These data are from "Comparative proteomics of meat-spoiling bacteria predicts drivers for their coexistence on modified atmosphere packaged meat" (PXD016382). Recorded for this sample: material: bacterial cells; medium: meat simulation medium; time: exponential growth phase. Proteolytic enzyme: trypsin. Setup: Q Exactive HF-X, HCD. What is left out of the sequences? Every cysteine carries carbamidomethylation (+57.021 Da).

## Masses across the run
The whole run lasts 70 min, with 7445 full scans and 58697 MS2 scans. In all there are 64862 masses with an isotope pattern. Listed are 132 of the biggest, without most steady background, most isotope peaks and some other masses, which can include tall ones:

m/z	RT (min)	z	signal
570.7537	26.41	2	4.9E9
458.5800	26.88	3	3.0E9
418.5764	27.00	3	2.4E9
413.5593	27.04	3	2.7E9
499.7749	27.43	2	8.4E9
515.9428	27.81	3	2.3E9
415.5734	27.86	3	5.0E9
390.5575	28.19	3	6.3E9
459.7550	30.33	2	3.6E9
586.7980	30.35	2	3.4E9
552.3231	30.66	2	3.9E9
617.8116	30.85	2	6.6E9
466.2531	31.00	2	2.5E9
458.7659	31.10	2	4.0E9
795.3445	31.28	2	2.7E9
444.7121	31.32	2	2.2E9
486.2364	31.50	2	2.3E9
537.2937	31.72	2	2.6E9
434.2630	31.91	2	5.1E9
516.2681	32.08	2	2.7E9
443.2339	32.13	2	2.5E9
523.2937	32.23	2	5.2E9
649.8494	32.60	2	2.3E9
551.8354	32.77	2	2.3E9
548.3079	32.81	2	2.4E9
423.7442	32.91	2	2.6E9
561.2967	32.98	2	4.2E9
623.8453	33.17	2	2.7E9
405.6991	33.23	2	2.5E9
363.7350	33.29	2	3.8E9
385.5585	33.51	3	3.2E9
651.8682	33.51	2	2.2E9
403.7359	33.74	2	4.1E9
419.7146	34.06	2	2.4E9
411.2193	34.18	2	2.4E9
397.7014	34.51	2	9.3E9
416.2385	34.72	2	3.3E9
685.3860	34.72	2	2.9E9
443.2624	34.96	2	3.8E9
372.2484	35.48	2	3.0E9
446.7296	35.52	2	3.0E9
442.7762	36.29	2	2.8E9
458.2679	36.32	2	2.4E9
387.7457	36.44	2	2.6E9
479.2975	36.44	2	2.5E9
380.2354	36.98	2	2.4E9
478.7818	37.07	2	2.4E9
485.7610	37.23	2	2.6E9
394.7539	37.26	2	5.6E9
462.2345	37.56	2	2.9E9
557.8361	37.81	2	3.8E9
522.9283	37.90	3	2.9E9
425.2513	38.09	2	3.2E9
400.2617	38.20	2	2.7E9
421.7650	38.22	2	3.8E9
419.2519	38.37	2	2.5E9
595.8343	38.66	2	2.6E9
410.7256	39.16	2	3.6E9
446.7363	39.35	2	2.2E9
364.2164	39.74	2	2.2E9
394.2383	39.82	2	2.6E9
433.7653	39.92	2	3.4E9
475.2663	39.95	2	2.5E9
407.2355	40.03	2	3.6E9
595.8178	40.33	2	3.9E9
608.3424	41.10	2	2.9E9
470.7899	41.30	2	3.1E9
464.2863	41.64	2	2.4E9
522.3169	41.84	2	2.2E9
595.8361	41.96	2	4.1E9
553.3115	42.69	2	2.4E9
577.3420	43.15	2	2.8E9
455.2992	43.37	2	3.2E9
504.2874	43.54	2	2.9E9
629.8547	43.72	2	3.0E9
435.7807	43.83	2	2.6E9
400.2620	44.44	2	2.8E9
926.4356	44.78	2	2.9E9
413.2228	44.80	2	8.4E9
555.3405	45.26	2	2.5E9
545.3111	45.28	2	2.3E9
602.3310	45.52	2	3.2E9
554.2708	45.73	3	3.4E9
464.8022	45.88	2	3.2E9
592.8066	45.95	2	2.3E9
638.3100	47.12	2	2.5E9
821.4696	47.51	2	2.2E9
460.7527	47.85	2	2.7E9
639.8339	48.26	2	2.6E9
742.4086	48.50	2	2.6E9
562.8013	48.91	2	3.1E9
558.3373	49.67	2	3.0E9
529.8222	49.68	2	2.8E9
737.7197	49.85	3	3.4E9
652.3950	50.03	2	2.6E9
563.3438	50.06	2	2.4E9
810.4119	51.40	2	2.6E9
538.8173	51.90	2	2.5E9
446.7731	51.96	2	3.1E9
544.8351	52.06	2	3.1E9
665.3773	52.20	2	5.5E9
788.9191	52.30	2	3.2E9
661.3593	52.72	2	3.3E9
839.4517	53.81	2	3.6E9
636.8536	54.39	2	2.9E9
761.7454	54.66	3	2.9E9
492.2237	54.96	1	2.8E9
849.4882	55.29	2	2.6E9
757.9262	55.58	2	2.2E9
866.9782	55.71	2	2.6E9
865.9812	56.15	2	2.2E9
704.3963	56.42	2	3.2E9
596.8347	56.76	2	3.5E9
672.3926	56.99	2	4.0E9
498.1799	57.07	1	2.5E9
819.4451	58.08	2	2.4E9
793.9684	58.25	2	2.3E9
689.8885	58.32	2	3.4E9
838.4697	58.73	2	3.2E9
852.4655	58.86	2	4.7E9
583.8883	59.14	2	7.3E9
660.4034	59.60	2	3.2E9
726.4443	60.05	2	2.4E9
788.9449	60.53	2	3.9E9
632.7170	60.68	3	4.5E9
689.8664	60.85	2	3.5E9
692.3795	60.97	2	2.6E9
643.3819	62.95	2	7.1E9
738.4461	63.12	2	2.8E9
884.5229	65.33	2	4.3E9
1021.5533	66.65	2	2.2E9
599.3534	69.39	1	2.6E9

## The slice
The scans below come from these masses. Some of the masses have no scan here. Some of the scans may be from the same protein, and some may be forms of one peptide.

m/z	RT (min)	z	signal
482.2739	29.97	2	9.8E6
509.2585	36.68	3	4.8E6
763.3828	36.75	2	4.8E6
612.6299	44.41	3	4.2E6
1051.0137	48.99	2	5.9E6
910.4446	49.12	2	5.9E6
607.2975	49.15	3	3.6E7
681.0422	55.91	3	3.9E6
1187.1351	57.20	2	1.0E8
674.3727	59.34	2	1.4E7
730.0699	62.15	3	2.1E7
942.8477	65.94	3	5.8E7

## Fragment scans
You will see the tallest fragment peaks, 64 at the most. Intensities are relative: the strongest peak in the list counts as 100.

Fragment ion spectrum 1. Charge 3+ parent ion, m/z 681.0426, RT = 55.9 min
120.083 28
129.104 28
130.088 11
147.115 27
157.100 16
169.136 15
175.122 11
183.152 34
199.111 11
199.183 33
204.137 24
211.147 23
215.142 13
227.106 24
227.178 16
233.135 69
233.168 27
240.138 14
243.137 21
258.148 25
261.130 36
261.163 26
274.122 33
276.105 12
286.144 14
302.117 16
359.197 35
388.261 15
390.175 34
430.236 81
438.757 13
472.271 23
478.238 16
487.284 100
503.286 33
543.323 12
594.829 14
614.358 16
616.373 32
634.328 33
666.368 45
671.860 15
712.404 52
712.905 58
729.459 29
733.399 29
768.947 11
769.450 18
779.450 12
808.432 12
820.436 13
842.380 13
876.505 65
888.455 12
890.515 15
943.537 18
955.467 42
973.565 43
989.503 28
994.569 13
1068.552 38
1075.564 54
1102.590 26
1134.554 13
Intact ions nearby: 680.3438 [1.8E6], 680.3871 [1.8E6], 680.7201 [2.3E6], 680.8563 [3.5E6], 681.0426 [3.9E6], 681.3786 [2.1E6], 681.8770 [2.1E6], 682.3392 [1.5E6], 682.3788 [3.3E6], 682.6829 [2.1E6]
Putative IDs: {"ILTDHDLM[Oxidation]LPPIGVYATR": 0.90}
Protein: Riboflavin biosynthesis protein (CNY62_12475, A0A1D2KQZ9)
Fragment ions:
120.083 28 none
129.104 28 none
130.088 11 none
147.115 27 none
157.100 16 none
169.136 15 none
175.122 11 y1
183.152 34 none
199.111 11 none
199.183 33 a2
204.137 24 none
211.147 23 none
215.142 13 none
227.106 24 none
227.178 16 b2
233.135 69 none
233.168 27 none
240.138 14 none
243.137 21 none
258.148 25 none
261.130 36 none
261.163 26 none
274.122 33 none
276.105 12 none
286.144 14 none
302.117 16 none
359.197 35 none
388.261 15 none
390.175 34 none
430.236 81 none
438.757 13 y8++
472.271 23 none
478.238 16 b8++
487.284 100 y9++
503.286 33 none
543.323 12 none
594.829 14 none
614.358 16 none
616.373 32 none
634.328 33 none
666.368 45 y6
671.860 15 none
712.404 52 none
712.905 58 none
729.459 29 none
733.399 29 none
768.947 11 none
769.450 18 none
779.450 12 y7
808.432 12 b7
820.436 13 none
842.380 13 none
876.505 65 y8
888.455 12 none
890.515 15 none
943.537 18 none
955.467 42 b8
973.565 43 y9
989.503 28 none
994.569 13 none
1068.552 38 b9
1075.564 54 none
1102.590 26 none
1134.554 13 none

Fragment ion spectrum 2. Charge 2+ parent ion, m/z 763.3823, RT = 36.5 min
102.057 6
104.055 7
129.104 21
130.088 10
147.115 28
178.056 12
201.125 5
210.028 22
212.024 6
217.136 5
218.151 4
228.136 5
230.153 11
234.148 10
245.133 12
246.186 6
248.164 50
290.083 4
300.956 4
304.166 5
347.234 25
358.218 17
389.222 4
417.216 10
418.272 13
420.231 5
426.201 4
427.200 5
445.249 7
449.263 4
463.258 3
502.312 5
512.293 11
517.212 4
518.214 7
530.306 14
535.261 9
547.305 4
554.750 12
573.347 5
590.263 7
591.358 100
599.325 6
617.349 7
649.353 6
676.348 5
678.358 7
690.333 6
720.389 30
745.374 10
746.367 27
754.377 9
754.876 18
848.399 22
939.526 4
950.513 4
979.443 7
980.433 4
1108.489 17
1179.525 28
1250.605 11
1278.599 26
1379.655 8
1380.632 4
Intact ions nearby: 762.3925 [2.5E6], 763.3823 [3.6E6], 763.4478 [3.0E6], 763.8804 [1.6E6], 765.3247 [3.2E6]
Putative IDs: {"RYLNEGDMEAVTK": 0.99}
Protein: Riboflavin biosynthesis protein (CNY62_12475, A0A1D2KQZ9)
Fragment ions:
102.057 6 Imm-E
104.055 7 Imm-M
129.104 21 y1-H2O
130.088 10 y1-NH3
147.115 28 y1
178.056 12 none
201.125 5 none
210.028 22 none
212.024 6 none
217.136 5 none
218.151 4 none
228.136 5 none
230.153 11 y2-H2O
234.148 10 none
245.133 12 none
246.186 6 none
248.164 50 y2
290.083 4 none
300.956 4 none
304.166 5 none
347.234 25 y3
358.218 17 none
389.222 4 none
417.216 10 none
418.272 13 y4
420.231 5 none
426.201 4 none
427.200 5 none
445.249 7 none
449.263 4 none
463.258 3 none
502.312 5 none
512.293 11 none
517.212 4 none
518.214 7 none
530.306 14 none
535.261 9 none
547.305 4 b4
554.750 12 b9++
573.347 5 none
590.263 7 b10++
591.358 100 none
599.325 6 none
617.349 7 none
649.353 6 none
676.348 5 b5
678.358 7 y6
690.333 6 b12++
720.389 30 none
745.374 10 none
746.367 27 none
754.377 9 precursor-H2O++
754.876 18 none
848.399 22 b7
939.526 4 none
950.513 4 none
979.443 7 b8
980.433 4 none
1108.489 17 b9
1179.525 28 b10
1250.605 11 a11
1278.599 26 b11
1379.655 8 b12
1380.632 4 none

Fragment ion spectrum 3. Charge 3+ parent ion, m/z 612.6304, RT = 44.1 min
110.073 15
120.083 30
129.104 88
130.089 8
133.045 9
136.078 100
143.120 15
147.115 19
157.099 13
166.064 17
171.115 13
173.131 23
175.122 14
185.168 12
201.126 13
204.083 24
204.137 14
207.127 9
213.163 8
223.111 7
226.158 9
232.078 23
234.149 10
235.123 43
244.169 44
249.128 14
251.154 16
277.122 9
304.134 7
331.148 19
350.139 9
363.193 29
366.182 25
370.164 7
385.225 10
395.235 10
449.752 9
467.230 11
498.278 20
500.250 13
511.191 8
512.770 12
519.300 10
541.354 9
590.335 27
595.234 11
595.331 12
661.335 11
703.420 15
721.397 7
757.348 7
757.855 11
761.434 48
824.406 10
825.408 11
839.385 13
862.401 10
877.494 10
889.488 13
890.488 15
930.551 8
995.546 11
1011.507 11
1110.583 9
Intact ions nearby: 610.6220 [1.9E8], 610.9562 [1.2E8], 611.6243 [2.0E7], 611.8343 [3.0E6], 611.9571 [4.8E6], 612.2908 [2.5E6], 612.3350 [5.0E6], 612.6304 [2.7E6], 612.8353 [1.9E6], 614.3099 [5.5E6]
Putative IDs: {"CAVM[Oxidation]TFDPHPSMVLSK": 0.90}
Protein: Riboflavin biosynthesis protein (CNY62_12475, A0A1D2KQZ9)
Fragment ions:
110.073 15 Imm-H
120.083 30 Imm-F
129.104 88 y1-H2O
130.089 8 y1-NH3
133.045 9 a1
136.078 100 none
143.120 15 none
147.115 19 y1
157.099 13 none
166.064 17 none
171.115 13 none
173.131 23 none
175.122 14 none
185.168 12 none
201.126 13 none
204.083 24 a2
204.137 14 none
207.127 9 none
213.163 8 none
223.111 7 none
226.158 9 none
232.078 23 b2
234.149 10 y2
235.123 43 none
244.169 44 none
249.128 14 none
251.154 16 none
277.122 9 none
304.134 7 none
331.148 19 b3
350.139 9 none
363.193 29 none
366.182 25 none
370.164 7 none
385.225 10 none
395.235 10 none
449.752 9 y8++
467.230 11 none
498.278 20 y9++
500.250 13 none
511.191 8 internal-M[Oxidation]TFD
512.770 12 none
519.300 10 none
541.354 9 none
590.335 27 none
595.234 11 none
595.331 12 none
661.335 11 none
703.420 15 none
721.397 7 none
757.348 7 none
757.855 11 none
761.434 48 y7
824.406 10 none
825.408 11 none
839.385 13 none
862.401 10 none
877.494 10 none
889.488 13 none
890.488 15 none
930.551 8 none
995.546 11 y9
1011.507 11 none
1110.583 9 y10
Likely also present: LGYGEIATVSGR, charge 2, m/z 611.83; its peaks: 171.12 b2, 175.12 y1, 519.30 y5, 590.34 y6, 703.42 y7, 889.49 y9

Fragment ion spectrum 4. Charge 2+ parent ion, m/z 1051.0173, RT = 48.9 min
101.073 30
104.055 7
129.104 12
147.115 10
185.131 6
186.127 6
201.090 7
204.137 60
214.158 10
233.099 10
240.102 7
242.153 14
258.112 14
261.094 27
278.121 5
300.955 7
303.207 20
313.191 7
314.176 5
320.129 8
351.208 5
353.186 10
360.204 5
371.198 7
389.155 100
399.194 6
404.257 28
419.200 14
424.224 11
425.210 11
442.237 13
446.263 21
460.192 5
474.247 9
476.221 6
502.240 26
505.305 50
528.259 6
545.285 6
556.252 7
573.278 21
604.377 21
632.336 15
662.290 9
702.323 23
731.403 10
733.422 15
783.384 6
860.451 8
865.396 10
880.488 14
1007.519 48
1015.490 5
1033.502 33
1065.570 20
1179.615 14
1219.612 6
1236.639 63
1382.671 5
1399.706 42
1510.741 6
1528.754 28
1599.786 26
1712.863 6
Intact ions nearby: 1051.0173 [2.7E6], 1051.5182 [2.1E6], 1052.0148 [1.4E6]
Putative IDs: {"MEQLAEYGNGQFEVTTVGK": 0.99}
Protein: Riboflavin biosynthesis protein (CNY62_12475, A0A1D2KQZ9)
Fragment ions:
101.073 30 Imm-Q
104.055 7 Imm-M
129.104 12 y1-H2O
147.115 10 y1
185.131 6 internal-LA
186.127 6 y2-H2O
201.090 7 internal-AE
204.137 60 y2
214.158 10 internal-QL-CO
233.099 10 a2
240.102 7 internal-EQ-H2O
242.153 14 internal-QL
258.112 14 internal-EQ
261.094 27 b2
278.121 5 none
300.955 7 none
303.207 20 y3
313.191 7 internal-QLA
314.176 5 internal-LAE
320.129 8 none
351.208 5 none
353.186 10 internal-EQL-H2O
360.204 5 none
371.198 7 internal-EQL
389.155 100 b3
399.194 6 none
404.257 28 y4
419.200 14 none
424.224 11 none
425.210 11 none
442.237 13 internal-EQLA
446.263 21 none
460.192 5 none
474.247 9 a4
476.221 6 none
502.240 26 b4
505.305 50 y5
528.259 6 none
545.285 6 a5
556.252 7 b5-NH3
573.278 21 b5
604.377 21 y6
632.336 15 none
662.290 9 none
702.323 23 b6
731.403 10 none
733.422 15 y7
783.384 6 none
860.451 8 none
865.396 10 b7
880.488 14 y8
1007.519 48 none
1015.490 5 none
1033.502 33 none
1065.570 20 y10
1179.615 14 y11
1219.612 6 y12-NH3
1236.639 63 y12
1382.671 5 y13-NH3
1399.706 42 y13
1510.741 6 y14-H2O
1528.754 28 y14
1599.786 26 y15
1712.863 6 y16

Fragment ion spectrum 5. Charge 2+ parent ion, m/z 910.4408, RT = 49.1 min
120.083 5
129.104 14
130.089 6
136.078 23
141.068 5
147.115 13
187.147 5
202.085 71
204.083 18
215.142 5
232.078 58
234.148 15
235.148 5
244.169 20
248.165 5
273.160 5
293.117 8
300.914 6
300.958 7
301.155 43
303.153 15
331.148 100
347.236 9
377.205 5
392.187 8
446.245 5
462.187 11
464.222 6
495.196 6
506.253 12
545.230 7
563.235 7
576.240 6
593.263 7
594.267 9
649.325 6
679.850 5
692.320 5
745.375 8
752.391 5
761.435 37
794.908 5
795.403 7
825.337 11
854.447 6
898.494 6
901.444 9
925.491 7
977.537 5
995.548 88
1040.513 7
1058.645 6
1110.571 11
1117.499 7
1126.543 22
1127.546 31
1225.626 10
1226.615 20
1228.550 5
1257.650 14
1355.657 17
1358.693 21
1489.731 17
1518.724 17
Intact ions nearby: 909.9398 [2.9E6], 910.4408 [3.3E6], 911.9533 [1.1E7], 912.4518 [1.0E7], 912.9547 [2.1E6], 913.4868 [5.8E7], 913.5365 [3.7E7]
Compared with scan 3, the neutral mass is about 16.00 Da lighter. The peaks in common include scan 3's b2, b3, y1, y2, y7, y9 and y10.
Putative IDs: {"CAVMTFDPHPSMVLSK": 0.99}
Protein: Riboflavin biosynthesis protein (CNY62_12475, A0A1D2KQZ9)
Fragment ions:
120.083 5 Imm-F
129.104 14 y1-H2O
130.089 6 y1-NH3
136.078 23 none
141.068 5 none
147.115 13 y1
187.147 5 none
202.085 71 none
204.083 18 a2
215.142 5 none
232.078 58 b2
234.148 15 y2
235.148 5 none
244.169 20 none
248.165 5 none
273.160 5 none
293.117 8 none
300.914 6 none
300.958 7 none
301.155 43 none
303.153 15 a3
331.148 100 b3
347.236 9 y3
377.205 5 none
392.187 8 none
446.245 5 none
462.187 11 b4
464.222 6 none
495.196 6 internal-MTFD
506.253 12 none
545.230 7 b5-H2O
563.235 7 b5
576.240 6 none
593.263 7 none
594.267 9 none
649.325 6 internal-PHPSMV
679.850 5 y12++
692.320 5 none
745.375 8 y13++
752.391 5 none
761.435 37 y7
794.908 5 y14++
795.403 7 y14++ 13C
825.337 11 b7
854.447 6 none
898.494 6 y8
901.444 9 precursor-H2O++
925.491 7 none
977.537 5 y9-H2O
995.548 88 y9
1040.513 7 none
1058.645 6 none
1110.571 11 y10
1117.499 7 none
1126.543 22 none
1127.546 31 none
1225.626 10 none
1226.615 20 none
1228.550 5 none
1257.650 14 y11
1355.657 17 none
1358.693 21 y12
1489.731 17 y13
1518.724 17 none

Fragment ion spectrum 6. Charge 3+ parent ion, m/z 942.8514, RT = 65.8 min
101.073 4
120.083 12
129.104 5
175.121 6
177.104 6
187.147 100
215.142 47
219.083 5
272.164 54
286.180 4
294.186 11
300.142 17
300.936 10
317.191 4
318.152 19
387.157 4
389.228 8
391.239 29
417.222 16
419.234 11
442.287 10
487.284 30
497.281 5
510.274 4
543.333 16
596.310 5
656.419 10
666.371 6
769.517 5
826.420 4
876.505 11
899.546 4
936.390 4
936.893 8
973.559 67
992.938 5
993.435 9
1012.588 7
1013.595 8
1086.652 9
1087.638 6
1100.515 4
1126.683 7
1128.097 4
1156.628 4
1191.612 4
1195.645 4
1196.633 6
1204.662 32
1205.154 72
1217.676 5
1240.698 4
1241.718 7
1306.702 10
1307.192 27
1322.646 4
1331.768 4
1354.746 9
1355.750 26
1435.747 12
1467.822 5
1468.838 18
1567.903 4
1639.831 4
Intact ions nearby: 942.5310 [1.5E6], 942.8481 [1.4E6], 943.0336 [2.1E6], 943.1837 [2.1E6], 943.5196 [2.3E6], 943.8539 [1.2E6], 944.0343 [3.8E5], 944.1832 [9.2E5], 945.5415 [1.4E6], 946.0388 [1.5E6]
Compared with scan 1, this peptide measures about 785.43 Da heavier. Shared peaks include scan 1's y1, y6, y8, y9 and y9++.
Putative IDs: {"TIGFPTANILTDHDLMLPPIGVYATR": 0.90}
Protein: Riboflavin biosynthesis protein (CNY62_12475, A0A1D2KQZ9)
Fragment ions:
101.073 4 none
120.083 12 Imm-F
129.104 5 none
175.121 6 y1
177.104 6 none
187.147 100 a2
215.142 47 b2
219.083 5 none
272.164 54 b3
286.180 4 none
294.186 11 none
300.142 17 none
300.936 10 none
317.191 4 none
318.152 19 none
387.157 4 none
389.228 8 none
391.239 29 a4
417.222 16 none
419.234 11 b4
442.287 10 none
487.284 30 y9++
497.281 5 internal-PTANI
510.274 4 y4
543.333 16 none
596.310 5 none
656.419 10 none
666.371 6 y6
769.517 5 none
826.420 4 none
876.505 11 y8
899.546 4 none
936.390 4 none
936.893 8 none
973.559 67 y9
992.938 5 none
993.435 9 none
1012.588 7 none
1013.595 8 none
1086.652 9 y10
1087.638 6 none
1100.515 4 none
1126.683 7 none
1128.097 4 none
1156.628 4 none
1191.612 4 none
1195.645 4 y22-H2O++
1196.633 6 none
1204.662 32 y22++
1205.154 72 y22++ 13C
1217.676 5 none
1240.698 4 none
1241.718 7 none
1306.702 10 y24++
1307.192 27 none
1322.646 4 none
1331.768 4 none
1354.746 9 none
1355.750 26 none
1435.747 12 none
1467.822 5 none
1468.838 18 none
1567.903 4 none
1639.831 4 none
Likely also present: MSVVINDLNEIITGPLR, charge 2, m/z 942.53; its peaks: 219.08 b2, 318.15 b3, 417.22 b4, 442.29 y4, 543.33 y5, 656.42 y6, 1012.59 y9, 1354.75 y12

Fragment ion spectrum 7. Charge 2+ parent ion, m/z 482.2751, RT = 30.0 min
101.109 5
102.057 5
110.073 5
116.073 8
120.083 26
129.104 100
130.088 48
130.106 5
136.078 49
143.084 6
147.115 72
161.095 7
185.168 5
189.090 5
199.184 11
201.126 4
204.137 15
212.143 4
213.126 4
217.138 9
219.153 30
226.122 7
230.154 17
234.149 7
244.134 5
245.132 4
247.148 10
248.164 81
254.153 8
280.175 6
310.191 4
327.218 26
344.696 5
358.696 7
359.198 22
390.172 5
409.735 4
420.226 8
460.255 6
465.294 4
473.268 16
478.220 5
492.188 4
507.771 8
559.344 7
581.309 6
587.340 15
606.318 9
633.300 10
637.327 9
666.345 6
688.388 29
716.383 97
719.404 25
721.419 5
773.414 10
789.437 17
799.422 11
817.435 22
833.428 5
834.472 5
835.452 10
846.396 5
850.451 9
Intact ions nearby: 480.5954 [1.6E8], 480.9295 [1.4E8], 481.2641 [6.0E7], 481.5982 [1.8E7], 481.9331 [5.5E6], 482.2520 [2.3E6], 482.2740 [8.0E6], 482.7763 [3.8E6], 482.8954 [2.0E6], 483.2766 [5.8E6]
Putative IDs: {"LGRPYETK": 0.98}
Protein: Riboflavin biosynthesis protein (CNY62_12475, A0A1D2KQZ9)
Fragment ions:
101.109 5 Imm-K
102.057 5 Imm-E
110.073 5 none
116.073 8 none
120.083 26 none
129.104 100 y1-H2O
130.088 48 y1-NH3
130.106 5 y1-H2O 13C
136.078 49 Imm-Y
143.084 6 none
147.115 72 y1
161.095 7 none
185.168 5 none
189.090 5 none
199.184 11 none
201.126 4 none
204.137 15 none
212.143 4 none
213.126 4 none
217.138 9 none
219.153 30 none
226.122 7 none
230.154 17 y2-H2O
234.149 7 none
244.134 5 none
245.132 4 none
247.148 10 none
248.164 81 y2
254.153 8 none
280.175 6 none
310.191 4 b3-NH3
327.218 26 b3
344.696 5 none
358.696 7 b6++
359.198 22 y3-H2O
390.172 5 internal-PYE
409.735 4 none
420.226 8 none
460.255 6 none
465.294 4 none
473.268 16 precursor-H2O++
478.220 5 none
492.188 4 none
507.771 8 none
559.344 7 a5
581.309 6 none
587.340 15 b5
606.318 9 none
633.300 10 none
637.327 9 y5
666.345 6 none
688.388 29 a6
716.383 97 b6
719.404 25 none
721.419 5 none
773.414 10 none
789.437 17 a7
799.422 11 b7-H2O
817.435 22 b7
833.428 5 y7-NH3
834.472 5 none
835.452 10 none
846.396 5 none
850.451 9 y7

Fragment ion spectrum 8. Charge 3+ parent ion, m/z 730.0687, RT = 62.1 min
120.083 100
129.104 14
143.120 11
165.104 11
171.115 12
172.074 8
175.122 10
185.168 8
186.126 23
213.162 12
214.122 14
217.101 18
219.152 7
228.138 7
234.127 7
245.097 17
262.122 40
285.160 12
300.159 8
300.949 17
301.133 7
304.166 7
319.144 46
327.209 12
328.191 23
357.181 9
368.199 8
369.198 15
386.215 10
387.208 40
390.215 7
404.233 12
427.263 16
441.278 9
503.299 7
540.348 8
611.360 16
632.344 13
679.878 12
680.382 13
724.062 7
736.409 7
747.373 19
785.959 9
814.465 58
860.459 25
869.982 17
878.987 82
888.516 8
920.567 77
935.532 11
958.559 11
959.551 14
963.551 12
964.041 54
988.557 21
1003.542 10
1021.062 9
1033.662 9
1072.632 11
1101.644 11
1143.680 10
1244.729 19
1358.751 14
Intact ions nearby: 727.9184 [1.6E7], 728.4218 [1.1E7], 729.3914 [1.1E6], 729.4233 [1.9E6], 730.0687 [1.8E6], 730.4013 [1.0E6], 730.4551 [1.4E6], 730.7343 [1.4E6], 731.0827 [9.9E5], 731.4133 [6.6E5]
Putative IDs: {"FNGIEGLVEQLKLDEINTR": 0.99}
Protein: Riboflavin biosynthesis protein (CNY62_12475, A0A1D2KQZ9)
Fragment ions:
120.083 100 Imm-F
129.104 14 none
143.120 11 internal-GI-CO
165.104 11 none
171.115 12 internal-GI
172.074 8 internal-NG
175.122 10 y1
185.168 8 internal-LV-CO
186.126 23 none
213.162 12 internal-LV
214.122 14 none
217.101 18 none
219.152 7 none
228.138 7 internal-IN
234.127 7 a2
245.097 17 b2-NH3
262.122 40 b2
285.160 12 internal-NGI
300.159 8 internal-GIE
300.949 17 none
301.133 7 b3-H2O
304.166 7 none
319.144 46 b3
327.209 12 none
328.191 23 none
357.181 9 internal-VEQ
368.199 8 none
369.198 15 none
386.215 10 none
387.208 40 none
390.215 7 y3
404.233 12 none
427.263 16 none
441.278 9 none
503.299 7 y4
540.348 8 none
611.360 16 none
632.344 13 y5
679.878 12 y11++
680.382 13 y11++ 13C
724.062 7 precursor-H2O+++
736.409 7 none
747.373 19 y6
785.959 9 y13++
814.465 58 y14++
860.459 25 y7
869.982 17 y15-H2O++
878.987 82 y15++
888.516 8 none
920.567 77 none
935.532 11 y16++
958.559 11 none
959.551 14 none
963.551 12 none
964.041 54 y17++
988.557 21 y8
1003.542 10 none
1021.062 9 y18++
1033.662 9 none
1072.632 11 none
1101.644 11 y9
1143.680 10 none
1244.729 19 none
1358.751 14 y11

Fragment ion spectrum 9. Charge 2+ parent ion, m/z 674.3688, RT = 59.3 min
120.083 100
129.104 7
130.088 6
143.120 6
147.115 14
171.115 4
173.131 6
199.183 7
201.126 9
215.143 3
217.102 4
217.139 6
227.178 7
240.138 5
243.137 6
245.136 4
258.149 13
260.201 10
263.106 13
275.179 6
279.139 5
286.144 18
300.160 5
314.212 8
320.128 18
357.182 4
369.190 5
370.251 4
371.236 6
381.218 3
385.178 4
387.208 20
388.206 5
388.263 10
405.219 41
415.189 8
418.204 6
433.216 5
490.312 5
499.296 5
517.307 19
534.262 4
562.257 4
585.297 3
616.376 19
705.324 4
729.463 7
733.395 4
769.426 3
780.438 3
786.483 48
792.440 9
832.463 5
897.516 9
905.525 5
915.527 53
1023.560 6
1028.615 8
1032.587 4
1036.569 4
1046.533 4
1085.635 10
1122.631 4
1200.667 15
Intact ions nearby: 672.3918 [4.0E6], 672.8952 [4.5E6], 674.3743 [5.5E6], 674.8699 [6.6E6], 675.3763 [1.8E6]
Putative IDs: {"FN[Deamidated]GIEGLVEQLK": 0.99}
Protein: Riboflavin biosynthesis protein (CNY62_12475, A0A1D2KQZ9)
Fragment ions:
120.083 100 Imm-F
129.104 7 y1-H2O
130.088 6 y1-NH3
143.120 6 internal-GI-CO
147.115 14 y1
171.115 4 internal-GI
173.131 6 none
199.183 7 none
201.126 9 none
215.143 3 internal-IE-CO
217.102 4 none
217.139 6 none
227.178 7 none
240.138 5 none
243.137 6 internal-IE
245.136 4 none
258.149 13 none
260.201 10 y2
263.106 13 b2
275.179 6 none
279.139 5 none
286.144 18 internal-N[Deamidated]GI
300.160 5 internal-GIE
314.212 8 none
320.128 18 b3
357.182 4 internal-VEQ
369.190 5 none
370.251 4 y3-H2O
371.236 6 y3-NH3
381.218 3 none
385.178 4 none
387.208 20 none
388.206 5 none
388.263 10 y3
405.219 41 a4
415.189 8 internal-N[Deamidated]GIE
418.204 6 none
433.216 5 b4
490.312 5 none
499.296 5 y4-H2O
517.307 19 y4
534.262 4 a5
562.257 4 b5
585.297 3 none
616.376 19 y5
705.324 4 none
729.463 7 y6
733.395 4 none
769.426 3 none
780.438 3 none
786.483 48 y7
792.440 9 none
832.463 5 none
897.516 9 y8-H2O
905.525 5 none
915.527 53 y8
1023.560 6 none
1028.615 8 y9
1032.587 4 none
1036.569 4 none
1046.533 4 none
1085.635 10 y10
1122.631 4 none
1200.667 15 y11

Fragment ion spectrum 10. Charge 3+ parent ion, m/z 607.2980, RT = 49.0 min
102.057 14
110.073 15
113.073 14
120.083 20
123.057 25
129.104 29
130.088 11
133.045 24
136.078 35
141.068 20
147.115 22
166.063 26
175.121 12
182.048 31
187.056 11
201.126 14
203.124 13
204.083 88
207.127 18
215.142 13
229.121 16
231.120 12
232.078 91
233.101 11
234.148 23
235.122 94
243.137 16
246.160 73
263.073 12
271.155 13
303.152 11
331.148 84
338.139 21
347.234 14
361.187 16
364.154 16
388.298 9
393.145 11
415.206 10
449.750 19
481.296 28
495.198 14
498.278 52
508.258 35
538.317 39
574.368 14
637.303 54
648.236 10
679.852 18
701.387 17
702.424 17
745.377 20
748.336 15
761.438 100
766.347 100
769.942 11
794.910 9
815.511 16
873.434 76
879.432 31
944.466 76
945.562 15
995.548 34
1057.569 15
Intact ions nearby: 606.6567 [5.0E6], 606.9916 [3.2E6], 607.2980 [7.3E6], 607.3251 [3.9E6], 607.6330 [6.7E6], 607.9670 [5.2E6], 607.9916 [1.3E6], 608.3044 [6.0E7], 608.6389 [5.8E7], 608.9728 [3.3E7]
Same neutral mass as scan 5, in a different charge state and at about the same time. Shared peaks include that scan's y1, y2, y3, y7, y9, y12++, y13++ and y14++.
Putative IDs: {"CAVMTFDPHPSMVLSK": 0.99}
Protein: Riboflavin biosynthesis protein (CNY62_12475, A0A1D2KQZ9)
Fragment ions:
102.057 14 none
110.073 15 Imm-H
113.073 14 none
120.083 20 Imm-F
123.057 25 none
129.104 29 y1-H2O
130.088 11 y1-NH3
133.045 24 a1
136.078 35 none
141.068 20 none
147.115 22 y1
166.063 26 none
175.121 12 none
182.048 31 none
187.056 11 none
201.126 14 none
203.124 13 none
204.083 88 a2
207.127 18 none
215.142 13 y4-NH3++
229.121 16 none
231.120 12 none
232.078 91 b2
233.101 11 none
234.148 23 y2
235.122 94 none
243.137 16 none
246.160 73 none
263.073 12 none
271.155 13 none
303.152 11 a3
331.148 84 b3
338.139 21 none
347.234 14 y3
361.187 16 none
364.154 16 internal-TFD
388.298 9 none
393.145 11 none
415.206 10 internal-PSMV
449.750 19 y8++
481.296 28 none
495.198 14 internal-MTFD
498.278 52 y9++
508.258 35 none
538.317 39 none
574.368 14 none
637.303 54 none
648.236 10 none
679.852 18 y12++
701.387 17 none
702.424 17 none
745.377 20 y13++
748.336 15 none
761.438 100 y7
766.347 100 none
769.942 11 none
794.910 9 y14++
815.511 16 none
873.434 76 none
879.432 31 none
944.466 76 none
945.562 15 none
995.548 34 y9
1057.569 15 none
Likely also present: DM[Oxidation]QEQLIELQADLKK, charge 3, m/z 606.66; its peaks: 263.07 b2, 388.30 y3, 574.37 y5, 648.24 b5, 702.42 y6, 815.51 y7

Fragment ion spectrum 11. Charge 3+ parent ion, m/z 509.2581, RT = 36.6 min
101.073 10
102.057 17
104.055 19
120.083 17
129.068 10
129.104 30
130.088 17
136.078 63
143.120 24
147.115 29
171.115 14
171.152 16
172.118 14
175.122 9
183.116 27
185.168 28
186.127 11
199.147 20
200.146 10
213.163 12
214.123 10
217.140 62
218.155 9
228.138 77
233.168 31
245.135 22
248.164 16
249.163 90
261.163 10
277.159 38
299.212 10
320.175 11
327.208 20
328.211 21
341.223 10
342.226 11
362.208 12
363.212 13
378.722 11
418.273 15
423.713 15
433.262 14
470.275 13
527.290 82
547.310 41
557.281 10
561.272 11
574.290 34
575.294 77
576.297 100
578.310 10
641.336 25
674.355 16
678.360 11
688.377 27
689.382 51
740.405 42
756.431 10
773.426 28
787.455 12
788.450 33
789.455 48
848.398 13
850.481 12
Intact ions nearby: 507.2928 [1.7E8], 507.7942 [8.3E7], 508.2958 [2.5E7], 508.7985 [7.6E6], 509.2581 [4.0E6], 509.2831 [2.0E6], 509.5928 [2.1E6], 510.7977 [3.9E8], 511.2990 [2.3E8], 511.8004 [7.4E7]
Same neutral mass as scan 2, at another charge and at about the same time. Recurring here: scan 2's b4, b7, y1, y2, y4 and y6.
Putative IDs: {"RYLNEGDMEAVTK": 0.99}
Protein: Riboflavin biosynthesis protein (CNY62_12475, A0A1D2KQZ9)
Fragment ions:
101.073 10 none
102.057 17 Imm-E
104.055 19 Imm-M
120.083 17 none
129.068 10 none
129.104 30 y1-H2O
130.088 17 y1-NH3
136.078 63 Imm-Y
143.120 24 none
147.115 29 y1
171.115 14 none
171.152 16 none
172.118 14 none
175.122 9 none
183.116 27 none
185.168 28 none
186.127 11 none
199.147 20 none
200.146 10 none
213.163 12 none
214.123 10 none
217.140 62 none
218.155 9 none
228.138 77 none
233.168 31 none
245.135 22 none
248.164 16 y2
249.163 90 none
261.163 10 none
277.159 38 none
299.212 10 none
320.175 11 b2
327.208 20 none
328.211 21 none
341.223 10 none
342.226 11 none
362.208 12 none
363.212 13 none
378.722 11 none
418.273 15 y4
423.713 15 none
433.262 14 b3
470.275 13 none
527.290 82 none
547.310 41 b4
557.281 10 none
561.272 11 none
574.290 34 none
575.294 77 none
576.297 100 none
578.310 10 none
641.336 25 none
674.355 16 none
678.360 11 y6
688.377 27 none
689.382 51 none
740.405 42 none
756.431 10 none
773.426 28 none
787.455 12 none
788.450 33 none
789.455 48 none
848.398 13 b7
850.481 12 none

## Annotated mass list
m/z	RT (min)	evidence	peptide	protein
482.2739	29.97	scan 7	LGRPYETK	Riboflavin biosynthesis protein (A0A1D2KQZ9)
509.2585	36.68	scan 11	RYLNEGDMEAVTK	Riboflavin biosynthesis protein (A0A1D2KQZ9)
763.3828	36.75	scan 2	RYLNEGDMEAVTK	Riboflavin biosynthesis protein (A0A1D2KQZ9)
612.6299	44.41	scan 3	CAVM[Oxidation]TFDPHPSMVLSK	Riboflavin biosynthesis protein (A0A1D2KQZ9)
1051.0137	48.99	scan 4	MEQLAEYGNGQFEVTTVGK	Riboflavin biosynthesis protein (A0A1D2KQZ9)
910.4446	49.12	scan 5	CAVMTFDPHPSMVLSK	Riboflavin biosynthesis protein (A0A1D2KQZ9)
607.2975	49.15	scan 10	CAVMTFDPHPSMVLSK	Riboflavin biosynthesis protein (A0A1D2KQZ9)
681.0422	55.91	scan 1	ILTDHDLM[Oxidation]LPPIGVYATR	Riboflavin biosynthesis protein (A0A1D2KQZ9)
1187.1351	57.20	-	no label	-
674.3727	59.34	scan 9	FN[Deamidated]GIEGLVEQLK	Riboflavin biosynthesis protein (A0A1D2KQZ9)
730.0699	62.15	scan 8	FNGIEGLVEQLKLDEINTR	Riboflavin biosynthesis protein (A0A1D2KQZ9)
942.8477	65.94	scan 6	TIGFPTANILTDHDLMLPPIGVYATR	Riboflavin biosynthesis protein (A0A1D2KQZ9)

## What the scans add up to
- Scans 1, 2, 3, 4, 5, 6, 7, 8, 9, 10 and 11: 8 peptides of Riboflavin biosynthesis protein (CNY62_12475, A0A1D2KQZ9). These scans cover residues 52-67, 139-157, 172-184, 186-193, 205-230 and 288-306 of its 316 residues.